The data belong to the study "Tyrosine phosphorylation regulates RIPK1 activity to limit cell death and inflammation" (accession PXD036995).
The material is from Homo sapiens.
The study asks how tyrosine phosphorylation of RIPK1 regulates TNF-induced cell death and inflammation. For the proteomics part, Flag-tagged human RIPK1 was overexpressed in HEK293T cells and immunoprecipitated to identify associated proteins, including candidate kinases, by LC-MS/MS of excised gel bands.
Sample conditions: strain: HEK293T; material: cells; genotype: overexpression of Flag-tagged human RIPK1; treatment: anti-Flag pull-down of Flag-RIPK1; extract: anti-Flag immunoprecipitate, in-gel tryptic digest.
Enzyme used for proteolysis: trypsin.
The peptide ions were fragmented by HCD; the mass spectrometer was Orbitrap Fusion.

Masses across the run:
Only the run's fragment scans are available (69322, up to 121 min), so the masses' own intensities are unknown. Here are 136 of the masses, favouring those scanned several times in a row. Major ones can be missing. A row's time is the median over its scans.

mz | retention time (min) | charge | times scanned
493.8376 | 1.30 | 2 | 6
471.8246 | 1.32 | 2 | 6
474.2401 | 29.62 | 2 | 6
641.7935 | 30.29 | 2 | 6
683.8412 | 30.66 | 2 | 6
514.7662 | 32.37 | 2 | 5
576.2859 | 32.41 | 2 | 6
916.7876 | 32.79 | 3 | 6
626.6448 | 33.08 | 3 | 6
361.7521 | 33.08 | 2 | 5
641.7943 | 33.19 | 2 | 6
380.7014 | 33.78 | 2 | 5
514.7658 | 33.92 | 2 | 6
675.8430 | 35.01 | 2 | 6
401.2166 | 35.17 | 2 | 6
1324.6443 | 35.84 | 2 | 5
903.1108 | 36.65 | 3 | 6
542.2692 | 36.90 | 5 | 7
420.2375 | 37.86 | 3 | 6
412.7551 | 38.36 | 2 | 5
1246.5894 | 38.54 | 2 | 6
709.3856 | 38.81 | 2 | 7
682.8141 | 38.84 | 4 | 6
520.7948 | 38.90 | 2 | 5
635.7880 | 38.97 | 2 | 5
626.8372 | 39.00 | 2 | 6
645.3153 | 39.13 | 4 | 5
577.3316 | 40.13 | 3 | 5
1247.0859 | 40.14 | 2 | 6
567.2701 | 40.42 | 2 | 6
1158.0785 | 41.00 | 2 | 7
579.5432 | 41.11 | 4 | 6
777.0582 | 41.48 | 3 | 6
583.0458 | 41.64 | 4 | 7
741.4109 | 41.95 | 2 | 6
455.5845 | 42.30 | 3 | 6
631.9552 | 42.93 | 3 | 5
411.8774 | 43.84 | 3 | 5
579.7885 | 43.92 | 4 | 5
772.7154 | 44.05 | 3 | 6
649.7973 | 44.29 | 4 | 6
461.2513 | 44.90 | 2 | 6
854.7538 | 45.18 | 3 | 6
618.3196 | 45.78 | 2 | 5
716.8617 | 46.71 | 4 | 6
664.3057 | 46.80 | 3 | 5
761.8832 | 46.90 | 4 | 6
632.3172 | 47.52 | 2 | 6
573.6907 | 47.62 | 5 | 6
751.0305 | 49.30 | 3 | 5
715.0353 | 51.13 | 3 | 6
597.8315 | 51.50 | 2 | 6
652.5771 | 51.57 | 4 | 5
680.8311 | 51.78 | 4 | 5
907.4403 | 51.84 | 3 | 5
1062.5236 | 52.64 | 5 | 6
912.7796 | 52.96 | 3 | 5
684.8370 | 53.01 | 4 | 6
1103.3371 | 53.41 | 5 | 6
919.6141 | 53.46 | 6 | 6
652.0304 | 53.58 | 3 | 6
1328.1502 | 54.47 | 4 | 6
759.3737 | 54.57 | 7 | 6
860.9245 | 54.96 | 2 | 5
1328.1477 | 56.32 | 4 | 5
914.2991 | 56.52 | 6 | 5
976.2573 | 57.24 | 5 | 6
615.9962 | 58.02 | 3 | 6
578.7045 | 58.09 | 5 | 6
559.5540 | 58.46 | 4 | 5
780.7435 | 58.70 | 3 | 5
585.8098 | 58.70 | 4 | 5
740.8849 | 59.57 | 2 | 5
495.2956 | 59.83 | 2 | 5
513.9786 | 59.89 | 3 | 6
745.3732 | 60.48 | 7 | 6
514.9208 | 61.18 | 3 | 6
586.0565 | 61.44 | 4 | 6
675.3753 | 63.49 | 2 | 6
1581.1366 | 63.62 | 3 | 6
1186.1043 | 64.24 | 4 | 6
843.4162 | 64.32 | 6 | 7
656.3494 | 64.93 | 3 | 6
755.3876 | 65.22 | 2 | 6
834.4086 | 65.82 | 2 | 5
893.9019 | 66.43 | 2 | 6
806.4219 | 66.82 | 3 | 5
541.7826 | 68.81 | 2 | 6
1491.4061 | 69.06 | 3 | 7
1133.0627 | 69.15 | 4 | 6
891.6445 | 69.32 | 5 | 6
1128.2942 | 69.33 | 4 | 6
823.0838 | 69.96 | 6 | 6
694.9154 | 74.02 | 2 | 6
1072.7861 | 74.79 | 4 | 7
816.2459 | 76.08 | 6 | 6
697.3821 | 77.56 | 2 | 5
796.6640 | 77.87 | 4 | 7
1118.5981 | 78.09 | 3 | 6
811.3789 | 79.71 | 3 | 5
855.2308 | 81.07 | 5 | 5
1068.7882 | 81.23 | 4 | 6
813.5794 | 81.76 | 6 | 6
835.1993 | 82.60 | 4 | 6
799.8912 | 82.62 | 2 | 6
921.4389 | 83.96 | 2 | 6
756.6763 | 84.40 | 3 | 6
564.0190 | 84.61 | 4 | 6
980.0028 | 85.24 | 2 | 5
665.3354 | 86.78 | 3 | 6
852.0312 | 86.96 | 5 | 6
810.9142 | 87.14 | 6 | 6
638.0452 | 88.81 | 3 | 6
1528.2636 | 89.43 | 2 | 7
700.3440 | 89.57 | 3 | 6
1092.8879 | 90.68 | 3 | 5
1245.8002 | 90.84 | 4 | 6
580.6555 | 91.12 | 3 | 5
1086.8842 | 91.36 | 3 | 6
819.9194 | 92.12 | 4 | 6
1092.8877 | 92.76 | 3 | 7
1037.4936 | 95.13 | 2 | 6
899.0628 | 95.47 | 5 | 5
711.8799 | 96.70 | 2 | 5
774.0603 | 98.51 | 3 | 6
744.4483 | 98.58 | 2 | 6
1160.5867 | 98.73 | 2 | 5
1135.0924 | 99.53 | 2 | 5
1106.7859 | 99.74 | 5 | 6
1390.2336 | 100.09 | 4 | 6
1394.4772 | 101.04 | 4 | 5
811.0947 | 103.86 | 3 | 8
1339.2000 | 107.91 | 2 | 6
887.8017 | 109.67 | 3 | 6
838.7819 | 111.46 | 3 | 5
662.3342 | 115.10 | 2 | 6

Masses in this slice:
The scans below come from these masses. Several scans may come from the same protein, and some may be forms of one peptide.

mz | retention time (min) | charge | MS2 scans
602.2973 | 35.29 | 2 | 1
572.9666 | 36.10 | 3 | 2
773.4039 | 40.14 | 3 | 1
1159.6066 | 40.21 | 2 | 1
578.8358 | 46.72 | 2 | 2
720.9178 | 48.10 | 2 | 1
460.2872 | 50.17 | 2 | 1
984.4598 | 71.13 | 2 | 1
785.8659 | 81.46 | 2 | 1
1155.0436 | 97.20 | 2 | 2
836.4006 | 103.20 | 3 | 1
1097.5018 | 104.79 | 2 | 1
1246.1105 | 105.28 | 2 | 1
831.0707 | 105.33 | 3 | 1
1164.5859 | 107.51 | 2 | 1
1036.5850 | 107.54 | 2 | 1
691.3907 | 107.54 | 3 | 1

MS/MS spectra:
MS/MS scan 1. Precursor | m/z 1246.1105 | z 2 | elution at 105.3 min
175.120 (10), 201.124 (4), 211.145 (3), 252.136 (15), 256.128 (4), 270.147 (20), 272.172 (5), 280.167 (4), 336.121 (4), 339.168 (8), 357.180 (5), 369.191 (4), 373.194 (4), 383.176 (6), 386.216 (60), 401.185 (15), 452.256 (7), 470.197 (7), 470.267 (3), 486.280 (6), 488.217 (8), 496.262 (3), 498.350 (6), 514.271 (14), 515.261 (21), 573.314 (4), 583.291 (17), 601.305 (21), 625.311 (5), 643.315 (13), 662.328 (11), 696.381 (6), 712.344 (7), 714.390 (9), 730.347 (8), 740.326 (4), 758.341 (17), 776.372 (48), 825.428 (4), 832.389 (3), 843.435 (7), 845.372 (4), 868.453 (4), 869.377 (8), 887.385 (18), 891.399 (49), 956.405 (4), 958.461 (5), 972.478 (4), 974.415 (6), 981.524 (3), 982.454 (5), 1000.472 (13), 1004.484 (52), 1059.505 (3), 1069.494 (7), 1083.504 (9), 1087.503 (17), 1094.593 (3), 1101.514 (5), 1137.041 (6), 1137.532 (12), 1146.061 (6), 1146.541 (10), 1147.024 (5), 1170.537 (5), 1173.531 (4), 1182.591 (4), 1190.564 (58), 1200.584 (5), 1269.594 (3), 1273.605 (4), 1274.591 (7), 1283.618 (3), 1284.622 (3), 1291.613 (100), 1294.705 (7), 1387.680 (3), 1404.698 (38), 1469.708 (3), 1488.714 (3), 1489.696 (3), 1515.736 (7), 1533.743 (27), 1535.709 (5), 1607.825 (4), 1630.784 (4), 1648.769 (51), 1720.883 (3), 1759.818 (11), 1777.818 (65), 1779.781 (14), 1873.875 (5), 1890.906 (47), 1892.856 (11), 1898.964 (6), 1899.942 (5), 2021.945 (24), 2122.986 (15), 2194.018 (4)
Assignments: y10 (1291.613); y14 (1777.818); y3 (386.216); y9 (1190.564); y8 (1004.484); y13 (1648.769); y7 (891.399); y6 (776.372); y15 (1890.906); y11 (1404.698); y12 (1533.743); y16 (2021.945); y4 (515.261); b6 (601.305); internal-PAT (270.147); b10 (1087.503); b6-H2O (583.291); y17 (2122.986); internal-PAT-H2O (252.136); internal-PATM (401.185); internal-PATML (514.271); internal-PATMLE (643.315); y19-NH3++ (1137.532); y5 (662.328); y1 (175.120); b7 (714.390); internal-NFEP (488.217); y12-H2O (1515.736); b10-H2O (1069.494); b8 (843.435); y10-NH3 (1274.591); b5-H2O (452.256); b7-H2O (696.381); y19-H2O++ (1137.041); b9 (958.461); internal-SPAT (357.180); y15-NH3 (1873.875); b11 (1200.584); b8-H2O (825.428); y10-H2O (1273.605); y9-NH3 (1173.531); b2 (201.124); y3-NH3 (369.191); b3-H2O (280.167); y18 (2194.018); b13-H2O (1469.708); a10 (1059.505); b5 (470.267); b12-H2O iso1 (1284.622); y11-NH3 (1387.680); b12-H2O (1283.618)
Leading candidate: ISPATMLEDEITWLDNFEPNR (90%)
From: Ubiquitin carboxyl-terminal hydrolase 24 (USP24, Q9UPU5)

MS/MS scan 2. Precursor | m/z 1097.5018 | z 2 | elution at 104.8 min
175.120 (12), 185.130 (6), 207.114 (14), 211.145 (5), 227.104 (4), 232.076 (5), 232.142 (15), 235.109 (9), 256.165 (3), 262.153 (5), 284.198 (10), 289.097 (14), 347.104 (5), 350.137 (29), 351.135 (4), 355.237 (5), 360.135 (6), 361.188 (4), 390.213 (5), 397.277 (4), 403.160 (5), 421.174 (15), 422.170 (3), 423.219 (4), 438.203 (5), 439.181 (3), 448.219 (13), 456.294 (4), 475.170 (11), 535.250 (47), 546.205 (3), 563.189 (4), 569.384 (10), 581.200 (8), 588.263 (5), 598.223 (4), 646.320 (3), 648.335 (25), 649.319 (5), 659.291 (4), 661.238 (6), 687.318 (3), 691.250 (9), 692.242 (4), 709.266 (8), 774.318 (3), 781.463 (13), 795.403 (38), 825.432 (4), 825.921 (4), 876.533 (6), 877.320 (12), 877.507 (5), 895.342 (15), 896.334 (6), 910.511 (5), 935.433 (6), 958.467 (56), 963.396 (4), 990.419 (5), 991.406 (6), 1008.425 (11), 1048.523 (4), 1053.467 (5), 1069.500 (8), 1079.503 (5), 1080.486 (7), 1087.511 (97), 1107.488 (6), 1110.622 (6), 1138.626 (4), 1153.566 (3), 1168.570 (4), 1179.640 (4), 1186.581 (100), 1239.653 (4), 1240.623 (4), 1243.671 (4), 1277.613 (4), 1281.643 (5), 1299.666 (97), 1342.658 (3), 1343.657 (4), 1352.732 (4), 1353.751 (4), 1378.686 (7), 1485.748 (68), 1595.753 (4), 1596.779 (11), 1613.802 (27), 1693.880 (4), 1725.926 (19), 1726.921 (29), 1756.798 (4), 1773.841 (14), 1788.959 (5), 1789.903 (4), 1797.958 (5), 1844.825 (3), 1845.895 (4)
Assignments: y10 (1186.581); y9 (1087.511); y11 (1299.666); y12 (1485.748); y8 (958.467); y5 (535.250); y7 (795.403); b3 (350.137); y13 (1613.802); y6 (648.335); b4 (421.174); b7 (895.342); y2 (232.142); internal-C(cam)Q (289.097); y14 (1773.841); a2 (207.114); y4 (448.219); y1 (175.120); b8 (1008.425); y13-NH3 (1596.779); b2 (235.109); b6-H2O (691.250); y9-H2O (1069.500); b6 (709.266); b5 (581.200); internal-AC(cam)Q (360.135); b8-NH3 (991.406); b8-H2O (990.419); internal-AC(cam) (232.076); b4-H2O (403.160); internal-DAC(cam) (347.104); internal-C(cam)QWL (588.263); b6-NH3 (692.242); y10-H2O (1168.570); y3 (361.188); y14-NH3 (1756.798)
Leading candidate: SFDAC(cam)QWLVEYFISSEGR (99%)
From: Ubiquitin carboxyl-terminal hydrolase 24 (USP24, Q9UPU5)

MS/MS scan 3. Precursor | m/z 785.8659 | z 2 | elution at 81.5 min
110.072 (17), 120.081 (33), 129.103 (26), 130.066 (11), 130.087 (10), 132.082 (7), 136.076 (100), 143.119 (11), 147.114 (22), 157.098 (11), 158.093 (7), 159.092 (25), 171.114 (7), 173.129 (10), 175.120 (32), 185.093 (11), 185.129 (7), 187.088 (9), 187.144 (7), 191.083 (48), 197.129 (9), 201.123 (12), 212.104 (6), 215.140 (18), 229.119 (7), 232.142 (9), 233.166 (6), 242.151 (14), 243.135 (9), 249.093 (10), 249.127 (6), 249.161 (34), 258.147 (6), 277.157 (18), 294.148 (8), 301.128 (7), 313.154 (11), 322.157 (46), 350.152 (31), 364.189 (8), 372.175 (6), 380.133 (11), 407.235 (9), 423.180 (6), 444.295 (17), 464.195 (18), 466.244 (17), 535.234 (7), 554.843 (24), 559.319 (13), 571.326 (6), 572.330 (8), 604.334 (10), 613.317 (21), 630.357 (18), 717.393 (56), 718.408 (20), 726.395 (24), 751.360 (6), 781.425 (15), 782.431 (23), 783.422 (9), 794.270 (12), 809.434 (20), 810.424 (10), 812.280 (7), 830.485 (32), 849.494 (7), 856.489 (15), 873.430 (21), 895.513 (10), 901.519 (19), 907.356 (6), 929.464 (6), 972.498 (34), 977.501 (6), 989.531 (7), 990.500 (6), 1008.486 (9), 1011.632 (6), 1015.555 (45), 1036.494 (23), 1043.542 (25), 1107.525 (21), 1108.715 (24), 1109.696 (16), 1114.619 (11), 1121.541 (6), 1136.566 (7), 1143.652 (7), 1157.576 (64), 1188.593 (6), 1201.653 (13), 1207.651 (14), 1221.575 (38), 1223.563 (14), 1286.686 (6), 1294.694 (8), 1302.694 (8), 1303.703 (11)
Assignments: immonium Y (136.076); y9-CH4SO (1157.576); a2 (322.157); y9 (1221.575); y7-CH4SO (972.498); immonium F (120.081); y1 (175.120); b2 (350.152); immonium W (159.092); y8-CH4SO (1043.542); y5 (726.395); y7 (1036.494); y6 (873.430); y8 (1107.525); y4 (613.317); y6-CH4SO (809.434); b3 (464.195); y3 (466.244); b4 (535.234); y1-NH3 (158.093)
Leading candidate: YWNAYM(ox)LFYQR (99%)
From: Ubiquitin carboxyl-terminal hydrolase 24 (USP24, Q9UPU5)

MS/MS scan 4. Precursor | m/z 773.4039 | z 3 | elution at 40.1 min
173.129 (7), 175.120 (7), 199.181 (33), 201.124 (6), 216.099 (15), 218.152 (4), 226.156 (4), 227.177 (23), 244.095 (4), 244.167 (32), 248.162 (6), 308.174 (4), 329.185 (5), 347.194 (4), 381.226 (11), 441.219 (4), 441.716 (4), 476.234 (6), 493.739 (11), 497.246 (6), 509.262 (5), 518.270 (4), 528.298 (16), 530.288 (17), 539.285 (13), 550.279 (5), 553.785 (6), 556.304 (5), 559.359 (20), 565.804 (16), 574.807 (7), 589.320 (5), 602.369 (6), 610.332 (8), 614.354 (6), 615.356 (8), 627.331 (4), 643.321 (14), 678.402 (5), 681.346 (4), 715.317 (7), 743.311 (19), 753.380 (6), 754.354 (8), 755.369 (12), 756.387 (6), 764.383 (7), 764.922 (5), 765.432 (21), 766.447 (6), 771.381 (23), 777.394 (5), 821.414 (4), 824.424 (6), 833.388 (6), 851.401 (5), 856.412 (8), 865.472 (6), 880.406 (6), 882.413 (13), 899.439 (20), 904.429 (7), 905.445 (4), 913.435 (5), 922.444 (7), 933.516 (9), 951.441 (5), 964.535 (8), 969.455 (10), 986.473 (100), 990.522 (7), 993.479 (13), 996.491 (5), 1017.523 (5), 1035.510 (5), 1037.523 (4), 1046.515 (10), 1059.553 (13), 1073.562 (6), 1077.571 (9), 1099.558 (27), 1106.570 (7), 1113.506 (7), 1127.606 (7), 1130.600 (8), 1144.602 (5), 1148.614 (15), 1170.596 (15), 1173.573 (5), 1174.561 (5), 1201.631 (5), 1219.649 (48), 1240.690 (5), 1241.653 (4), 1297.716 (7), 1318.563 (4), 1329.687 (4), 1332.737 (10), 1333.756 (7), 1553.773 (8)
Assignments: y8 (986.473); b13 (1219.649); a2 (199.181); y2 (244.167); y9 (1099.558); y6 (771.381); b2 (227.177); b7 (765.432); y7 (899.439); b11-H2O++ (530.288); y4 (528.298); b12-H2O++ (565.804); y10 (1170.596); internal-SQ (216.099); b12 (1148.614); y5 (643.321); b11-H2O (1059.553); b11++ (539.285); y7-NH3 (882.413); y3 (381.226); y8++ (493.739); y20++ (1046.515); b14 (1332.737); y8-NH3 (969.455); b11 (1077.571); b9 (933.516); b13++ (610.332); y15 (1553.773); b12-H2O (1130.600); y6-NH3 (754.354); b12++ (574.807); internal-IS-CO (173.129); internal-IS (201.124); y6-H2O (753.380); b6 (678.402); y9++ (550.279); y15++ (777.394); b13-H2O (1201.631); internal-ISQ (329.185); y2-H2O (226.156); y7-NH3++ (441.716); y7-H2O++ (441.219); internal-QD (244.095); y20-H2O++ (1037.523)
Leading candidate: IILNSHSPAGSAAISQQDFHPK (99%)
From: Ubiquitin carboxyl-terminal hydrolase 24 (USP24, Q9UPU5)

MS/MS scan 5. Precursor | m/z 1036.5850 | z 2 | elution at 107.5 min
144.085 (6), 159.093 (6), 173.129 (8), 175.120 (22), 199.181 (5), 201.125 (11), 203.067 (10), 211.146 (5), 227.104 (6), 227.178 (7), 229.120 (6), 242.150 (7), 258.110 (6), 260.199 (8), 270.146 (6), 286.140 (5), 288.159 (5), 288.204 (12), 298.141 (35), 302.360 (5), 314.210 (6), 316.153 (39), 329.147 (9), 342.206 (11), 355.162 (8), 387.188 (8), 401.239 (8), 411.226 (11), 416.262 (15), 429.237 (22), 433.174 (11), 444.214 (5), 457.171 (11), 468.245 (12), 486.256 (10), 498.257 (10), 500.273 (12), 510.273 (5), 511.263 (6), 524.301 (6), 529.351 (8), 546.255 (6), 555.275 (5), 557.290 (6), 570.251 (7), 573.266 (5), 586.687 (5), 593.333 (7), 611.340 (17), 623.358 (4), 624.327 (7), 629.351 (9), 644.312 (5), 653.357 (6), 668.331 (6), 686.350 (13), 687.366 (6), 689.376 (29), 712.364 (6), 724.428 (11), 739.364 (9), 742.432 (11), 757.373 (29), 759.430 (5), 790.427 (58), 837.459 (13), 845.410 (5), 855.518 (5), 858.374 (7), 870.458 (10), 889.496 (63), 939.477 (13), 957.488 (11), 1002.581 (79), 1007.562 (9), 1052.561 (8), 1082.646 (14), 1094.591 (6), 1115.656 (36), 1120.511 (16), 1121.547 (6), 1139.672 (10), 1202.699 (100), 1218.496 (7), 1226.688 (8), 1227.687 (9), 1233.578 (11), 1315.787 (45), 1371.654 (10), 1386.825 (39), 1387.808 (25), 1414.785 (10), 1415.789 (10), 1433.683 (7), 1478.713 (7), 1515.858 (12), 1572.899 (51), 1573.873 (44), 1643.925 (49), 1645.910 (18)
Assignments: y10 (1202.699); y8 (1002.581); y7 (889.496); y6 (790.427); y14 (1572.899); y15 (1643.925); y11 (1315.787); y12 (1386.825); b3 (316.153); y9 (1115.656); b3-H2O (298.141); y5 (689.376); b8 (757.373); y1 (175.120); b4 (429.237); y3 (416.262); b10-H2O (939.477); y2 (288.204); y13 (1515.858); b5 (500.273); b10 (957.488); internal-SL (201.125); b4-H2O (411.226); b9 (870.458); b2 (203.067); b8-H2O (739.364); internal-AGEA (329.147); y4 (529.351); a4 (401.239); internal-SL-CO (173.129); b11-H2O (1052.561); y10-NH3++ (593.333); internal-LI (227.178); internal-LQ (242.150); internal-SLI (314.210); b7-H2O (668.331); internal-AGE (258.110); b6 (557.290); internal-LI-CO (199.181); a3 (288.159)
Leading candidate: DSLIAGEALSLLVTC(cam)LQLR (99%)
From: Ubiquitin carboxyl-terminal hydrolase 24 (USP24, Q9UPU5)

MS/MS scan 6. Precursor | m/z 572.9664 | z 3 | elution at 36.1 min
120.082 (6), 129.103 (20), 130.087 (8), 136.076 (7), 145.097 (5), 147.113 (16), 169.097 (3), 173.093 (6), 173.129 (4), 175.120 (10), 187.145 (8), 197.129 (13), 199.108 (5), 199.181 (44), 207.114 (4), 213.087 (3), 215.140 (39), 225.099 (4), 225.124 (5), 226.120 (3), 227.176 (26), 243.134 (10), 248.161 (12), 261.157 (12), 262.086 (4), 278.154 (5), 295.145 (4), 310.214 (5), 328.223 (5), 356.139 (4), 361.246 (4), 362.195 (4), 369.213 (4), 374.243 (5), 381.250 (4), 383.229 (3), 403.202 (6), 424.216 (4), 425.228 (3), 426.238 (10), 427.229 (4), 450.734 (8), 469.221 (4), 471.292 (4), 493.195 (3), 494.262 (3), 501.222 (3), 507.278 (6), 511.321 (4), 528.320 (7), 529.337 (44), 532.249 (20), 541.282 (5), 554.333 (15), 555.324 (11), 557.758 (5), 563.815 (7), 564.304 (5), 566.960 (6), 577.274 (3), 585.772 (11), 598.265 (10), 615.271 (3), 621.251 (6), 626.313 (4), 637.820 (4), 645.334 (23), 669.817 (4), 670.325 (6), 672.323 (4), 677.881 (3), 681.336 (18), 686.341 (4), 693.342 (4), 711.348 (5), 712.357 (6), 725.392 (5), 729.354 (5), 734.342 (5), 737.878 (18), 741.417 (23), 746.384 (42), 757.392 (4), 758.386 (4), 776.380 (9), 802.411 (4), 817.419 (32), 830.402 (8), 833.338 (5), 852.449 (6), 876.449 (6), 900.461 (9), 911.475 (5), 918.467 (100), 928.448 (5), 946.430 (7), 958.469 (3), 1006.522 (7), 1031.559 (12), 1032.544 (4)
Assignments: y5 (529.337); a2 (215.140); y7 (741.417); y1-H2O (129.103); y13++ (737.878); y12++ (681.336); y1 (147.113); y2 (248.161); b10-H2O++ (585.772); y8-H2O++ (426.238); b2 (243.134); y1-NH3 (130.087); b7-H2O (830.402); y9 (1006.522); precursor-H2O+++ (566.960); y8-NH3 (852.449); a3 (328.223); b6 (711.348); b2-H2O (225.124); y3 (361.246); internal-SMH (356.139); y12-H2O++ (672.323); b6-H2O (693.342); internal-LSMH (469.221); y11++ (637.820); y5-H2O (511.321); b12-H2O++ (669.817); internal-SMHH (493.195); internal-PALT (383.229); internal-PDPAL (494.262); b8-H2O (958.469)
Leading candidate: ELLSMHHQPDPALTK (99%)
From: Ubiquitin carboxyl-terminal hydrolase 24 (USP24, Q9UPU5)

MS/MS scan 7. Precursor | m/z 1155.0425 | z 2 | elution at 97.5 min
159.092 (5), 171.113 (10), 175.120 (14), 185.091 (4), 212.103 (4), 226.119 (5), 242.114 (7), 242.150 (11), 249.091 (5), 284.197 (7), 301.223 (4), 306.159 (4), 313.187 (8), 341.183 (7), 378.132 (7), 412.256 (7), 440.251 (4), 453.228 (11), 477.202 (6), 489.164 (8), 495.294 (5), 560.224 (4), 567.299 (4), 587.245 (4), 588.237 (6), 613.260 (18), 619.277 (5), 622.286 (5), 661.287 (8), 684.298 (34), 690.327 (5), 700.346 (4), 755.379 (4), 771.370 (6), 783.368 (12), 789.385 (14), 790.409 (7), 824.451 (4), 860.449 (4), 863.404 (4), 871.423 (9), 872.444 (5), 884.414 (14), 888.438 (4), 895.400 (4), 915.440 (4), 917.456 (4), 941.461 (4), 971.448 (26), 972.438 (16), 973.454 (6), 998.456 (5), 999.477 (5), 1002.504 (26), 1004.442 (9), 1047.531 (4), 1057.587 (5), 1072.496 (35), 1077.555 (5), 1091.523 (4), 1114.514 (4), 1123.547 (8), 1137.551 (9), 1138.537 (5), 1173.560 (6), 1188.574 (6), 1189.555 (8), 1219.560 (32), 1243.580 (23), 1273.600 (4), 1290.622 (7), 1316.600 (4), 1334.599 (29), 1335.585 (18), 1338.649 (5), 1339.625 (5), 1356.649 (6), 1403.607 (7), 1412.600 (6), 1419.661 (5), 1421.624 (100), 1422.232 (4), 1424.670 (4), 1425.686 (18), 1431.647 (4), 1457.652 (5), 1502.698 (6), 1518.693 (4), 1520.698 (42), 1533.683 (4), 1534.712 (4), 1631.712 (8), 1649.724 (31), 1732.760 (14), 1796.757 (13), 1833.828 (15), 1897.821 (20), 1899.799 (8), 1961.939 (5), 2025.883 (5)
Assignments: y12 (1421.624); y13 (1520.698); y9 (1072.496); y5 (684.298); y10 (1219.560); y14 (1649.724); y11 (1334.599); y8 (971.448); y16 (1897.821); y4 (613.260); y16-CH4SO (1833.828); y7 (884.414); b7 (789.385); y1 (175.120); y15 (1796.757); y6 (783.368); y3 (453.228); internal-IQ (242.150); b2 (171.113); b8-NH3 (871.423); y17-H2O++ (1004.442); internal-AIQ (313.187); y14-H2O (1631.712); b4 (412.256); internal-TM(ox)E (378.132); y12-H2O (1403.607); b3 (284.197); b7-H2O (771.370); y13-H2O (1502.698); internal-TM(ox)EV (477.202); b5-H2O (495.294); internal-TM(ox) (249.091); y17 (2025.883); b12 (1338.649); y11-H2O (1316.600); y2 (306.159); b8-CH4SO (824.451)
Leading candidate: VAIQTM(ox)EVSDFTSTVAC(cam)FMR (99%)
From: Ubiquitin carboxyl-terminal hydrolase 24 (USP24, Q9UPU5)

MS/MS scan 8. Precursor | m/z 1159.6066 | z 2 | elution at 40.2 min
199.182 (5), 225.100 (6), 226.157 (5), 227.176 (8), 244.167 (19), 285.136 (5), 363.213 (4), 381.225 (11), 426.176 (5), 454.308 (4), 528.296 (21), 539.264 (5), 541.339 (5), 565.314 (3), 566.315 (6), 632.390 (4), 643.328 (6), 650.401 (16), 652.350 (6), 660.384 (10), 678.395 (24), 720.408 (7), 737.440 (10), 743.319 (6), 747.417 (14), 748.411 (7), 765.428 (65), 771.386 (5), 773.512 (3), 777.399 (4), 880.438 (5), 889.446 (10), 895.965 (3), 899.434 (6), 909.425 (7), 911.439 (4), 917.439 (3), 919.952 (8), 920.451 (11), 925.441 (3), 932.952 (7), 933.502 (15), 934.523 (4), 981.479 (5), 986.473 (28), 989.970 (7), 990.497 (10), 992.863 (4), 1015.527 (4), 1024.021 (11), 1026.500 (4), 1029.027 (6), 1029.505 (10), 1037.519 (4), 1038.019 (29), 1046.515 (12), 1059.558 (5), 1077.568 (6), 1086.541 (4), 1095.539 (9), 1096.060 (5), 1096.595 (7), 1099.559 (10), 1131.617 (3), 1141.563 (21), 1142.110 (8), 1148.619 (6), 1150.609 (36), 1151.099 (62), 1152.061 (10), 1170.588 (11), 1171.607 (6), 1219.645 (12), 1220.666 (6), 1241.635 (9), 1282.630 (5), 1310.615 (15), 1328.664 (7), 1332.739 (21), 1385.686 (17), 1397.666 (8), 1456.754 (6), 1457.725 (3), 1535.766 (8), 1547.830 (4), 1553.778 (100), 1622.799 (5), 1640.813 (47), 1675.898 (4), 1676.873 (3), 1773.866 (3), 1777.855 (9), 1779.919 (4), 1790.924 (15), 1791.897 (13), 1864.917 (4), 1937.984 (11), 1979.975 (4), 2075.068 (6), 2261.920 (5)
Same neutral mass as scan 4, in a different charge state and at about the same time. The peaks in common include scan 4's y6, y7, y8, y9, y10, y15, y15++ and y20++.
Assignments: y15 (1553.778); b7 (765.428); precursor-NH3++ (1151.099); y16 (1640.813); precursor-H2O++ (1150.609); b20++ (1038.019); y8 (986.473); b6 (678.395); b14 (1332.739); y4 (528.296); y2 (244.167); y13 (1385.686); a6 (650.401); b9 (933.502); b18 (1790.924); b7-H2O (747.417); y20++ (1046.515); b13 (1219.645); b19 (1937.984); y3 (381.225); y10 (1170.588); y17++ (889.446); y9 (1099.559); b6-H2O (660.384); b20-NH3++ (1029.505); y11 (1241.635); y17 (1777.855); b2 (227.176); y15-H2O (1535.766); y12 (1328.664); y18++ (932.952); y19++ (989.970); b7-NH3 (748.411); y7 (899.434); b20 (2075.068); internal-SH (225.100); b20-H2O++ (1029.027); y5 (643.328); b12 (1148.619); b11 (1077.568); y6 (771.386); y17-H2O++ (880.438); b5 (541.339); y16-H2O (1622.799); internal-FH (285.136); internal-NSHS (426.176); a2 (199.182); b11-H2O (1059.558); y2-H2O (226.157); b16 (1547.830); y20-H2O++ (1037.519); y18 (1864.917); b17 (1675.898); y15++ (777.399); b4 (454.308); b21++ (1086.541); y3-H2O (363.213); b18-NH3 (1773.866); b18++ (895.965)
Leading candidate: IILNSHSPAGSAAISQQDFHPK (99%)
From: Ubiquitin carboxyl-terminal hydrolase 24 (USP24, Q9UPU5)

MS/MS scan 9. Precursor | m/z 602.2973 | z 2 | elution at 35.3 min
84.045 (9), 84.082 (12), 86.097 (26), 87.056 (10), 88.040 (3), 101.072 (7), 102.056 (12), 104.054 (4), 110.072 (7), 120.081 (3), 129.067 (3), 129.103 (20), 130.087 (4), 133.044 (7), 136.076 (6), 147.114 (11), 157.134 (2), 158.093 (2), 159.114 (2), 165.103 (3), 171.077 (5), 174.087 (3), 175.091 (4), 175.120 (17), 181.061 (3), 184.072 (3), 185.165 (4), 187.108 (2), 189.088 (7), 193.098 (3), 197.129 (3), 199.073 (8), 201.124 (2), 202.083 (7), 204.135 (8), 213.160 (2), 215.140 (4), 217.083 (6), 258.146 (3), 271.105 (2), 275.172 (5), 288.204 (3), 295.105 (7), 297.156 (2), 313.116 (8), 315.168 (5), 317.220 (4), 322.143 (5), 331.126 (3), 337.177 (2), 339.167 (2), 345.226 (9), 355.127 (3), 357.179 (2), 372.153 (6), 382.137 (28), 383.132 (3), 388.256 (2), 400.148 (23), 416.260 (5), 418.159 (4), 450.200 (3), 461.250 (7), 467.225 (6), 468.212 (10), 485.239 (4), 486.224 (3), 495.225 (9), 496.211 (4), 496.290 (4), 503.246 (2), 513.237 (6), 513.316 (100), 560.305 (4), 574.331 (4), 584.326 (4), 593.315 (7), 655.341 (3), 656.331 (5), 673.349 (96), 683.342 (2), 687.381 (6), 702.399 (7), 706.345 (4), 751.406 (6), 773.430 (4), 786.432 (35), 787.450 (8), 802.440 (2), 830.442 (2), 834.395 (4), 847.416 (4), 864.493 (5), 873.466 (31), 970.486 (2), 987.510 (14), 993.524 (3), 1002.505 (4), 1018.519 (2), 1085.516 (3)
Assignments: y5 (513.316); y6 (673.349); y7 (786.432); y8 (873.466); immonium L/I (86.097); b4-H2O (400.148); y1 (175.120); y9 (987.510); a1 (102.056); immonium N (87.056); immonium E-H2O (84.045); y3 (345.226); b3-H2O (313.116); b2-H2O (199.073); internal-SN (202.083); a2 (189.088); internal-AG-CO (101.072); immonium C(cam) (133.044); b5-H2O (513.237); b2 (217.083); y4 (416.260); internal-NSL (315.168); b4 (418.159); y5-NH3 (496.290); y2 (288.204); b3 (331.126); internal-AG (129.067); internal-SN-H2O (184.072); internal-SN-CO (174.087); internal-NSL-H2O (297.156); internal-SL (201.124); y6++ (337.177); y9-NH3 (970.486); y1-NH3 (158.093)
Leading candidate: ESNSLC(cam)PAGIR (99%)
From: Ubiquitin carboxyl-terminal hydrolase 24 (USP24, Q9UPU5)

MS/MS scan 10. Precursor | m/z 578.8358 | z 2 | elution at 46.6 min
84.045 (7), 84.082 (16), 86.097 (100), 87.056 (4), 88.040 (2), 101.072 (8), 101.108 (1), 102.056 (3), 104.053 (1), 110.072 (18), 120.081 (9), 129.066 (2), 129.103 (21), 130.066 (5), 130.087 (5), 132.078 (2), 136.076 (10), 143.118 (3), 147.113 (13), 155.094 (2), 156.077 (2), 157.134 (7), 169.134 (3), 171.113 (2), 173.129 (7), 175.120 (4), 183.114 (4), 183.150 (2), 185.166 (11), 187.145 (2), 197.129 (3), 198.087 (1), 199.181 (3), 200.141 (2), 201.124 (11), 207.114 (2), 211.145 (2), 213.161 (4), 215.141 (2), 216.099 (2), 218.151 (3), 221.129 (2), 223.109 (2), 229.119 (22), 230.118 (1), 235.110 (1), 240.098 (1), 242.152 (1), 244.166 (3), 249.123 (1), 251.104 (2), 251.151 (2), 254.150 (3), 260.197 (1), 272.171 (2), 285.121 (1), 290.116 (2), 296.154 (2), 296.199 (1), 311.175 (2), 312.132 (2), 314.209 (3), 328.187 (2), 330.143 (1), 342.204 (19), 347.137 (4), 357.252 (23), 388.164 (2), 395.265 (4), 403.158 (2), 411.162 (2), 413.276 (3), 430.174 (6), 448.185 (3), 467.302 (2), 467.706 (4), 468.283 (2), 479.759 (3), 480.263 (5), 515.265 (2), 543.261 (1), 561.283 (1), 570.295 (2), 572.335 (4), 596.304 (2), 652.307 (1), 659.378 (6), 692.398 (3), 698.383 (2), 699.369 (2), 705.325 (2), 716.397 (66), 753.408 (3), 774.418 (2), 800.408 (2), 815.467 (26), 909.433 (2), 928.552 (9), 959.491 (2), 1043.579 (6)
Assignments: immonium L/I (86.097); y7 (716.397); y8 (815.467); y3 (357.252); b2 (229.119); y1-H2O (129.103); b3 (342.204); immonium K-NH3 (84.082); y1 (147.113); internal-LV-CO (185.166); a2 (201.124); y9 (928.552); immonium Q (101.072); immonium Q-NH3 (84.045); y10 (1043.579); y6 (659.378); y1-NH3 (130.087); internal-LV (213.161); a3 (314.209); internal-DLV (328.187); internal-PI-CO (183.150); y4-NH3 (468.283); y7-H2O (698.383); immonium D (88.040); internal-SQ (216.099); internal-PI (211.145); y4-H2O (467.302); y7-NH3 (699.369); y2 (260.197); immonium K (101.108); internal-SQ-H2O (198.087)
Leading candidate: LDLVGSSQPIK (99%)
From: Ubiquitin carboxyl-terminal hydrolase 24 (USP24, Q9UPU5)

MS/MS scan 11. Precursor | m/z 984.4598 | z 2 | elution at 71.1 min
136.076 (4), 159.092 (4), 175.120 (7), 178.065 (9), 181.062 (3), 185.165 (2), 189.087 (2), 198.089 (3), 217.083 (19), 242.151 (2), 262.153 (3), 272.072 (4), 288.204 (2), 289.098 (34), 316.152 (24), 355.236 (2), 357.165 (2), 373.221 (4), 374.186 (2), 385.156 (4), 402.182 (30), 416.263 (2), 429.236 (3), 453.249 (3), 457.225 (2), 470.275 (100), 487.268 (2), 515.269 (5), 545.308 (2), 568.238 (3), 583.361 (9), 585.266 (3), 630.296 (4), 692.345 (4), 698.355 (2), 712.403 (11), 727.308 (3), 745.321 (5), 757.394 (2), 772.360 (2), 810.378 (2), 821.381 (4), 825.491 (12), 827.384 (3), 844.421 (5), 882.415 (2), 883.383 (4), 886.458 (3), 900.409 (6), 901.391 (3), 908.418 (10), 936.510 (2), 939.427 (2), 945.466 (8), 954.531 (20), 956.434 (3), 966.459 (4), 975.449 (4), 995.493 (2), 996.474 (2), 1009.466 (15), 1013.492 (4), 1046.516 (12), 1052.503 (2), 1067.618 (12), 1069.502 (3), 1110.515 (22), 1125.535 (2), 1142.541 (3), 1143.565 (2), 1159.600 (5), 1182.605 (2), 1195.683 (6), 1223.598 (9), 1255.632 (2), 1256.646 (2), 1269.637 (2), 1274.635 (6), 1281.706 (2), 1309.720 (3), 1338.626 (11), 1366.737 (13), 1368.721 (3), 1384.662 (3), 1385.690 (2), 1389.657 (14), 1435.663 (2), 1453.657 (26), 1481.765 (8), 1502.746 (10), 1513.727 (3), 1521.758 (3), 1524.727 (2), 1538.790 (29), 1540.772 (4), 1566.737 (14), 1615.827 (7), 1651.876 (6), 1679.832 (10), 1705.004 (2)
Assignments: b2 (289.098); b3 (402.182); y12 (1453.657); y9 (1110.515); y8 (1009.466); y12-CH4SO (1389.657); y13 (1566.737); y9-CH4SO (1046.516); y11 (1338.626); y13-CH4SO (1502.746); y14 (1679.832); y7 (908.418); y10 (1223.598); y8-CH4SO (945.466); y1 (175.120); y14-CH4SO (1615.827); y11-CH4SO (1274.635); b6 (745.321); y10-CH4SO (1159.600); y7-CH4SO (844.421); b4 (515.269); b3-NH3 (385.156); y5 (692.345); b2-NH3 (272.072); y6 (821.381); b5 (630.296); precursor-H2O++ (975.449); b6-H2O (727.308); internal-QLL (355.236); y3 (416.263); y2 (288.204); y4 (545.308); a3 (374.186); a4 (487.268)
Leading candidate: C(cam)QLLDDLTTSEM(ox)EQLR (99%)
From: Ubiquitin carboxyl-terminal hydrolase 24 (USP24, Q9UPU5)
Probable co-eluting peptide: SEVIGDGNQIEIEIPPTR, charge 2, m/z 984.01; its peaks: b2 (217.083); b3 (316.152); y3 (373.221); b4 (429.236); y4 (470.275); y5 (583.361); y6 (712.403); y7 (825.491); b9 (900.409); y8 (954.531); b10 (1013.492); y9 (1067.618); b11 (1142.541); y11 (1309.720); y12 (1366.737); b13 (1384.662); y13 (1481.765); y14 (1538.790); y15 (1651.876)

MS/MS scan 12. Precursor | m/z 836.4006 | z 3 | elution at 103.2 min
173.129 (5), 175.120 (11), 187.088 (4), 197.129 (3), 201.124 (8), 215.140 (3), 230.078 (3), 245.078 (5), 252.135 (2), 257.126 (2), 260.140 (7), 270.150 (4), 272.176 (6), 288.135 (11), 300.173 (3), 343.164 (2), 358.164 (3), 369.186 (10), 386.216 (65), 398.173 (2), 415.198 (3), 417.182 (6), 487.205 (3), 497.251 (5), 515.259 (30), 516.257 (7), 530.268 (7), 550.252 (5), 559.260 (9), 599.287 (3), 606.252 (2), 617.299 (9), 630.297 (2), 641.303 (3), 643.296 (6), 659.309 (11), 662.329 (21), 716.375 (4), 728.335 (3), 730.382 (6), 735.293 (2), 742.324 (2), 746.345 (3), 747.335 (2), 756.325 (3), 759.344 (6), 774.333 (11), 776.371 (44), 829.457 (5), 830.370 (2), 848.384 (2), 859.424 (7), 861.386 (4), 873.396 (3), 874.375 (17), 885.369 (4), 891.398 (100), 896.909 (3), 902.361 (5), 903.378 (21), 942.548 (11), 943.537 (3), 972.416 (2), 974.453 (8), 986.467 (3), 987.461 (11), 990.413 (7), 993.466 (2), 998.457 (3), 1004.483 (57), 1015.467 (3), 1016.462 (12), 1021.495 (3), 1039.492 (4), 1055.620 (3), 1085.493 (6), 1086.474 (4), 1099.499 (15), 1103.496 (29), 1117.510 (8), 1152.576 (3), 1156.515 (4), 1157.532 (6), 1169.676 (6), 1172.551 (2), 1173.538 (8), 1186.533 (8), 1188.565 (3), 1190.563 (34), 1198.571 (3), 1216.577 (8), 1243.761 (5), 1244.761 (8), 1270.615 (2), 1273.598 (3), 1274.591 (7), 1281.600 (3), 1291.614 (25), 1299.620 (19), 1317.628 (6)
Against scan 1, this peptide measures about 15.97 Da heavier. The peaks in common include scan 1's y3, y4, y5, y6, y7, y8, y9 and y10. Shifted by that mass: that scan's b8 to 859.424, b9 to 974.453, b10 to 1103.496, b11 to 1216.577.
Assignments: y7 (891.398); y3 (386.216); y8 (1004.483); y6 (776.371); y9 (1190.563); y4 (515.259); b10 (1103.496); y10 (1291.614); y5 (662.329); b12-H2O (1299.620); y7-NH3 (874.375); internal-PATM(ox)LE (659.309); internal-TW (288.135); y8-NH3 (987.461); y1 (175.120); y3-NH3 (369.186); b6 (617.299); b11 (1216.577); b2 (201.124); b9 (974.453); y9-NH3 (1173.538); y10-NH3 (1274.591); b8 (859.424); internal-TW-CO (260.140); internal-PATM(ox)L (530.268); b12 (1317.628); y6-NH3 (759.344); b10-H2O (1085.493); internal-WL-CO (272.176); b7 (730.382); internal-PATM(ox) (417.182); internal-ED (245.078); a2 (173.129); y4-H2O (497.251); b10-CH4SO (1039.492); internal-IT-H2O (197.129); y7-H2O (873.396); internal-WLD (415.198); b6-H2O (599.287); b11-H2O (1198.571); y8-H2O (986.467); internal-DN (230.078); internal-LED (358.164); internal-LEDE (487.205); y10-H2O (1273.598); internal-IT (215.140); internal-WL (300.173); b11-CH4SO (1152.576); internal-LDN (343.164); y9-H2O (1172.551)
Leading candidate: ISPATM(ox)LEDEITWLDNFEPNR (99%)
From: Ubiquitin carboxyl-terminal hydrolase 24 (USP24, Q9UPU5)

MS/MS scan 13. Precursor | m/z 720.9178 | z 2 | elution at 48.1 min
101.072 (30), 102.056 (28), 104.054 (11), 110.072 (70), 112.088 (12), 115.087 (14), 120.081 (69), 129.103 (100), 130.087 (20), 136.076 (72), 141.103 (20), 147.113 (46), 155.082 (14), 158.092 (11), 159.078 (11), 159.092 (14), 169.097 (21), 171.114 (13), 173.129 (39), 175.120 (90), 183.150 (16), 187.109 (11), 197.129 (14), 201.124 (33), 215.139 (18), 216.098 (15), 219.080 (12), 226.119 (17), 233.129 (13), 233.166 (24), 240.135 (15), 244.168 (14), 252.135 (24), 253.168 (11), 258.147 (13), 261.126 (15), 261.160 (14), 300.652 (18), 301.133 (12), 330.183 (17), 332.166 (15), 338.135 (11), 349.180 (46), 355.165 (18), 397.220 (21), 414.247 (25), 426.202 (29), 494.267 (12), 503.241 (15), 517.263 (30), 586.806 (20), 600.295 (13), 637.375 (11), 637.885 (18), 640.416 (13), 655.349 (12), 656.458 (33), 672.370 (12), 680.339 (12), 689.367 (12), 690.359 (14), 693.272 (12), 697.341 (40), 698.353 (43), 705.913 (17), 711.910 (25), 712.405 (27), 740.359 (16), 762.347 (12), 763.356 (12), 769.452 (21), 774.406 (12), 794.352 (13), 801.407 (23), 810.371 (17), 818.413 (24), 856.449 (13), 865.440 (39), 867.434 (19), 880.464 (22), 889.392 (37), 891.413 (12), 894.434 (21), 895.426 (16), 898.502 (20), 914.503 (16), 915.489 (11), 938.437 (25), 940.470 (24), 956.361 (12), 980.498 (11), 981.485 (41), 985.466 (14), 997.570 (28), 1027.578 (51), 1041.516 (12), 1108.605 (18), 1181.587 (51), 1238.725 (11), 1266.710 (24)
Assignments: y1 (175.120); b9 (1027.578); y9 (997.570); immonium E (102.056); precursor-NH3++ (712.405); precursor-H2O++ (711.910); y4 (414.247); b12 (1266.710); b7 (801.407); y4-NH3 (397.220); y7 (769.452); y8 (898.502); b8 (914.503); y6 (640.416); immonium R-NH3 (112.088); b6 (672.370); y1-NH3 (158.092)
Leading candidate: SSIRVEEIIPAAR (99%)
From: Ubiquitin carboxyl-terminal hydrolase 24 (USP24, Q9UPU5)

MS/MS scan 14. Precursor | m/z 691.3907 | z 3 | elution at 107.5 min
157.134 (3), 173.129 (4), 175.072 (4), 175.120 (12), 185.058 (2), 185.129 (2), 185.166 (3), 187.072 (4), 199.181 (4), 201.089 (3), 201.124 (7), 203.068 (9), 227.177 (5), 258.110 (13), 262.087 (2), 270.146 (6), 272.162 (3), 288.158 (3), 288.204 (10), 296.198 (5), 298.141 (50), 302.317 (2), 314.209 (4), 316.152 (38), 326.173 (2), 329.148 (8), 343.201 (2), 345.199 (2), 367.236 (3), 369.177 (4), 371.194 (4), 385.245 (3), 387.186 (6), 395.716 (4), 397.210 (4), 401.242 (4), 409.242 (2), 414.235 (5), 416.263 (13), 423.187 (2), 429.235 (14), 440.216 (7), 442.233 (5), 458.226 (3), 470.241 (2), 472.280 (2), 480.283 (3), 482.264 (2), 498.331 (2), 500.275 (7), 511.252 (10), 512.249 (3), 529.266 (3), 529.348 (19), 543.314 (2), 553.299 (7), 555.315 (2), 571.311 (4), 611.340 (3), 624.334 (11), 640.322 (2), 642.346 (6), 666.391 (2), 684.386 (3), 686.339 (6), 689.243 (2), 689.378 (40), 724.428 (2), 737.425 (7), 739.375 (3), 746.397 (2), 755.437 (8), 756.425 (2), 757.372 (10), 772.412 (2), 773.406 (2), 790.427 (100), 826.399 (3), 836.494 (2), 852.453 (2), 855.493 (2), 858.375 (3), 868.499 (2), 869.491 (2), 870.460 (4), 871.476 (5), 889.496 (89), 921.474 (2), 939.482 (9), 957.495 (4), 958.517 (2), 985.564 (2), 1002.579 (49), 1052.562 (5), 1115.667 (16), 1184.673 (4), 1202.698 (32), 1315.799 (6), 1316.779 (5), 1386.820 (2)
Same neutral mass as scan 5, in a different charge state and at about the same time. Shared peaks include scan 5's y4, y5, y6, y7, y8, y9, y10 and y12.
Assignments: y6 (790.427); y7 (889.496); b3-H2O (298.141); y8 (1002.579); y5 (689.378); b3 (316.152); y10 (1202.698); y4 (529.348); y9 (1115.667); b4 (429.235); y3 (416.263); internal-AGE (258.110); y1 (175.120); b8 (757.372); y2 (288.204); b2 (203.068); b10-H2O (939.482); internal-AGEA (329.148); internal-SL (201.124); b5 (500.275); b7 (686.339); internal-SLI-H2O (296.198); b11-H2O (1052.562); internal-LI (227.177); y6++ (395.716); internal-LI-CO (199.181); internal-SLI (314.209); internal-SL-CO (173.129); b10 (957.495); b9 (870.460); internal-IAGE (371.194); a2 (175.072); internal-GE (187.072); a4 (401.242); a3 (288.158); internal-SLIA (385.245); internal-IA-CO (157.134); internal-EA (201.089); internal-ALS (272.162); internal-TC(cam) (262.087); internal-IA (185.129); a5 (472.280); y6-H2O (772.412); b5-H2O (482.264); y12 (1386.820); b2-H2O (185.058); y6-NH3 (773.406); b9-H2O (852.453)
Leading candidate: DSLIAGEALSLLVTC(cam)LQLR (99%)
From: Ubiquitin carboxyl-terminal hydrolase 24 (USP24, Q9UPU5)

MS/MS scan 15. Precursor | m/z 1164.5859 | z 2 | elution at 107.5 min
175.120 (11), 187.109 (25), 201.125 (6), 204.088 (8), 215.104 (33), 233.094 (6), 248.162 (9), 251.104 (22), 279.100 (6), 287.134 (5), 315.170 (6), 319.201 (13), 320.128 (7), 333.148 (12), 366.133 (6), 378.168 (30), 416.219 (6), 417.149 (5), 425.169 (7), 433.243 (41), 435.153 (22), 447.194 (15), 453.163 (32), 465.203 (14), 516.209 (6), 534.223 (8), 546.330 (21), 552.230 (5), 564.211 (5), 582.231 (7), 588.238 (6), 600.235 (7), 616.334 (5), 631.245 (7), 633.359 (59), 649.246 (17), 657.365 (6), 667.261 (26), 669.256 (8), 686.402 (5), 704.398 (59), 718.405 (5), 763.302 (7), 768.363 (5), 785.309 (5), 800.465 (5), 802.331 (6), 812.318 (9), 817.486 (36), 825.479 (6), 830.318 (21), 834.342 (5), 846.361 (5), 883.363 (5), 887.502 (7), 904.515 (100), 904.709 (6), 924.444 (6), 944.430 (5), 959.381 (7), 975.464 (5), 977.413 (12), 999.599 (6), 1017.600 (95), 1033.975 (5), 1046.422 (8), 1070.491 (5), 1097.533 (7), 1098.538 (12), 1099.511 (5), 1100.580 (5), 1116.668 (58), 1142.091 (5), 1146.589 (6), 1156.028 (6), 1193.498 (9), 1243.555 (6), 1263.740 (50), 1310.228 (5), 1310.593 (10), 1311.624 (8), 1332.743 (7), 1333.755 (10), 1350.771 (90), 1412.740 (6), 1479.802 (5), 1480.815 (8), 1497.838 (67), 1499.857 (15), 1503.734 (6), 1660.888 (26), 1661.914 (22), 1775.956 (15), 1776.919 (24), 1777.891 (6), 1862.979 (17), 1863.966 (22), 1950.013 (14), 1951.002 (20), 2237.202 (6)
Assignments: y9 (904.515); y10 (1017.600); y13 (1350.771); y14 (1497.838); y7 (704.398); y6 (633.359); y11 (1116.668); y12 (1263.740); y4 (433.243); y8 (817.486); b2 (215.104); internal-YSSD (453.163); b3 (378.168); b6 (667.261); y15 (1660.888); a2 (187.109); internal-YS (251.104); b7 (830.318); y5 (546.330); y18 iso1 (1951.002); y17 (1862.979); b6-H2O (649.246); b4-H2O (447.194); y18 (1950.013); b4 (465.203); y3 (319.201); y13-NH3 (1333.755); y2 (248.162); b7-H2O (812.318); b9-H2O (1046.422); y14-NH3 (1480.815); b5-H2O (534.223); b8-H2O (959.381); internal-LS (201.125); internal-SDY (366.133); y4-NH3 (416.219); internal-SLN (315.170); y10-H2O (999.599); internal-DY (279.100); internal-YS-H2O (233.094); a7 (802.331); b5 (552.230); y6-NH3 (616.334); internal-NAT (287.134)
Leading candidate: DVYSSDYFSFVLSLASLNATK via the M+1 peak (99%)
From: Ubiquitin carboxyl-terminal hydrolase 24 (USP24, Q9UPU5)

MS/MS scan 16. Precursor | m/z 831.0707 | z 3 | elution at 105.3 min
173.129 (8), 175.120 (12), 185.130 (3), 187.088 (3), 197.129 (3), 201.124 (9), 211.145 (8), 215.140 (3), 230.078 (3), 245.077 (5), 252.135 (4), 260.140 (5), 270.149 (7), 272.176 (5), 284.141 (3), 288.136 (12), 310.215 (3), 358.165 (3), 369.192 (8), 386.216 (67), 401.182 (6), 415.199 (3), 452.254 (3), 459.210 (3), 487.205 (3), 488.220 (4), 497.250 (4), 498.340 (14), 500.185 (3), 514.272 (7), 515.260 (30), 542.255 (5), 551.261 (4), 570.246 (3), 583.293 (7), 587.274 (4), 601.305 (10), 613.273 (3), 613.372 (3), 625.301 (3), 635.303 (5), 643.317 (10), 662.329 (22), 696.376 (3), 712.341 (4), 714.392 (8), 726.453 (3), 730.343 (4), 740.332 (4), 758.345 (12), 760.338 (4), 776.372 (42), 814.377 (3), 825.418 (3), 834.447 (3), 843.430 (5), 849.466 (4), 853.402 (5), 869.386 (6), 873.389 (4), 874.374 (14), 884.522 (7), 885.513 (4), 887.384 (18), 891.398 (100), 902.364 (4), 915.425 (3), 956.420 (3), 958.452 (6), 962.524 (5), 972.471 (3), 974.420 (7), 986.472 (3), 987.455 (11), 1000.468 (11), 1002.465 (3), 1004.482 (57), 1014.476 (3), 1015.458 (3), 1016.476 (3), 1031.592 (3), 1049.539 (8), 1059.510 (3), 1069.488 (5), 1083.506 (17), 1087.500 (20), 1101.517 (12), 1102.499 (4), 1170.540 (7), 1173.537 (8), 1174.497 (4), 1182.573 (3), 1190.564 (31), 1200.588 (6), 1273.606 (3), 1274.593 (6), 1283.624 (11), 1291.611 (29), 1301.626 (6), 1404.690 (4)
The same neutral mass as scan 1, in a different charge state and at about the same time. Shared peaks include that scan's y4, y5, y6, y7, y8, y9, y10 and y11.
Assignments: y7 (891.398); y3 (386.216); y8 (1004.482); y6 (776.372); y9 (1190.564); y4 (515.260); y10 (1291.611); y5 (662.329); b10 (1087.500); y7-NH3 (874.374); internal-TW (288.136); y1 (175.120); y8-NH3 (987.455); b12-H2O (1283.624); internal-PATMLE (643.317); b6 (601.305); b2 (201.124); y3-NH3 (369.192); b7 (714.392); a2 (173.129); y9-NH3 (1173.537); b6-H2O (583.293); internal-PATML (514.272); y10-NH3 (1274.593); b9 (958.452); b11 (1200.588); b12 (1301.626); internal-TW-CO (260.140); b10-H2O (1069.488); internal-ED (245.077); b8 (843.430); y7-H2O (873.389); internal-NFEP (488.220); y4-H2O (497.250); y9-NH3++ (587.274); y11 (1404.690); internal-IT (215.140); y10-H2O (1273.606); internal-LED (358.165); internal-WLD (415.199); internal-IT-H2O (197.129); b8-H2O (825.418); a10 (1059.510); y16-H2O++ (1002.465); b5-H2O (452.254); b7-H2O (696.376); y8-H2O (986.472); b11-H2O (1182.573); internal-DN (230.078); internal-DEIT (459.210); internal-LEDE (487.205)
Leading candidate: ISPATMLEDEITWLDNFEPNR (99%)
From: Ubiquitin carboxyl-terminal hydrolase 24 (USP24, Q9UPU5)

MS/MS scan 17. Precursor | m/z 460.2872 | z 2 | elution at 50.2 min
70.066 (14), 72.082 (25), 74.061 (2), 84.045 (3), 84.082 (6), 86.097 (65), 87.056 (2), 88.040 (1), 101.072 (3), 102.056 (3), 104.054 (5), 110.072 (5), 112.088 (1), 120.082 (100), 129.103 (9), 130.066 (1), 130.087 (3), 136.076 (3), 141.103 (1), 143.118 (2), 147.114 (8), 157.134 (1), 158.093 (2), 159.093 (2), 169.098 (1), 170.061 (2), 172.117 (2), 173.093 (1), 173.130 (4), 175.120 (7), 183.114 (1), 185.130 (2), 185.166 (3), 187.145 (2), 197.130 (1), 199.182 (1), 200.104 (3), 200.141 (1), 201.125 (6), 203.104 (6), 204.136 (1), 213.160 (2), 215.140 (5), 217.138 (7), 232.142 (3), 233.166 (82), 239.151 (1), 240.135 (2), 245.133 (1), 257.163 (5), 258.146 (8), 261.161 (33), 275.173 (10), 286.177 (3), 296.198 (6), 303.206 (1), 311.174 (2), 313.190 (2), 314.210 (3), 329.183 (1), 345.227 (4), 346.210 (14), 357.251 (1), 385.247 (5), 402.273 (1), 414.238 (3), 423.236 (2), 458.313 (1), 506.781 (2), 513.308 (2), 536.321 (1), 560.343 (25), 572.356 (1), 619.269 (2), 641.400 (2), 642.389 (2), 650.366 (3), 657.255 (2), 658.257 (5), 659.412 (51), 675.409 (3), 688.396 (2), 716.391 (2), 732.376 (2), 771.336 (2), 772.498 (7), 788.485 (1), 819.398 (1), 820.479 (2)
Assignments: immonium F (120.082); a2 (233.166); immonium L/I (86.097); y6 (659.412); b2 (261.161); y5 (560.343); immonium V (72.082); y3 (346.210); y2 (275.173); y1-H2O (129.103); y1 (147.114); y2-NH3 (258.146); y7 (772.498); immonium K-NH3 (84.082); internal-VT (201.125); internal-LVT-H2O (296.198); internal-VTLA (385.247); internal-TL (215.140); y2-H2O (257.163); internal-VT-CO (173.130); internal-LVT (314.210); internal-AQ (200.104); y1-NH3 (130.087); immonium Q (101.072); internal-LV-CO (185.166); immonium Q-NH3 (84.045); internal-TLAQ (414.238); internal-TLA (286.177); y6-H2O (641.400); immonium T (74.061); y6-NH3 (642.389); internal-LAQ (313.190); internal-TL-CO (187.145); internal-LA (185.130); internal-LV (213.160); internal-LA-CO (157.134); internal-TL-H2O (197.130); internal-VT-H2O (183.114); y3-NH3 (329.183)
Leading candidate: FLVTLAQK (99%)
From: Ubiquitin carboxyl-terminal hydrolase 24 (USP24, Q9UPU5)

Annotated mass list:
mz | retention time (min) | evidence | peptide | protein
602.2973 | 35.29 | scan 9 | ESNSLC(cam)PAGIR | USP24
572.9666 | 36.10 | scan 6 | ELLSMHHQPDPALTK | USP24
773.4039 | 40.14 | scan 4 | IILNSHSPAGSAAISQQDFHPK | USP24
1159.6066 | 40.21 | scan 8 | IILNSHSPAGSAAISQQDFHPK | USP24
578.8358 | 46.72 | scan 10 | LDLVGSSQPIK | USP24
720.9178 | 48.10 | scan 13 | SSIRVEEIIPAAR | USP24
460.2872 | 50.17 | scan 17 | FLVTLAQK | USP24
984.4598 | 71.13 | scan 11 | C(cam)QLLDDLTTSEM(ox)EQLR | USP24
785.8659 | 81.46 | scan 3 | YWNAYM(ox)LFYQR | USP24
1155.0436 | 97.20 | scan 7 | VAIQTM(ox)EVSDFTSTVAC(cam)FMR | USP24
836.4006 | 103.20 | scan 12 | ISPATM(ox)LEDEITWLDNFEPNR | USP24
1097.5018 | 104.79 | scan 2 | SFDAC(cam)QWLVEYFISSEGR | USP24
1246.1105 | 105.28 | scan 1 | ISPATMLEDEITWLDNFEPNR | USP24
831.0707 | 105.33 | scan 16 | ISPATMLEDEITWLDNFEPNR | USP24
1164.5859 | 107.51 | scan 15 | DVYSSDYFSFVLSLASLNATK via the M+1 peak | USP24
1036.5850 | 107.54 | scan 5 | DSLIAGEALSLLVTC(cam)LQLR | USP24
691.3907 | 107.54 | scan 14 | DSLIAGEALSLLVTC(cam)LQLR | USP24

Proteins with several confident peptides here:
- Scans 1, 2, 3, 4, 5, 6, 7, 8, 9, 10, 11, 12, 13, 14, 15, 16 and 17: 13 peptides of Ubiquitin carboxyl-terminal hydrolase 24 (USP24, Q9UPU5). These scans cover residues 1304-1336, 1346-1367, 1403-1421, 1516-1552, 1606-1627, 1658-1672, 2031-2041, 2132-2152, 2202-2219 and 2502-2509 of its 2620 residues.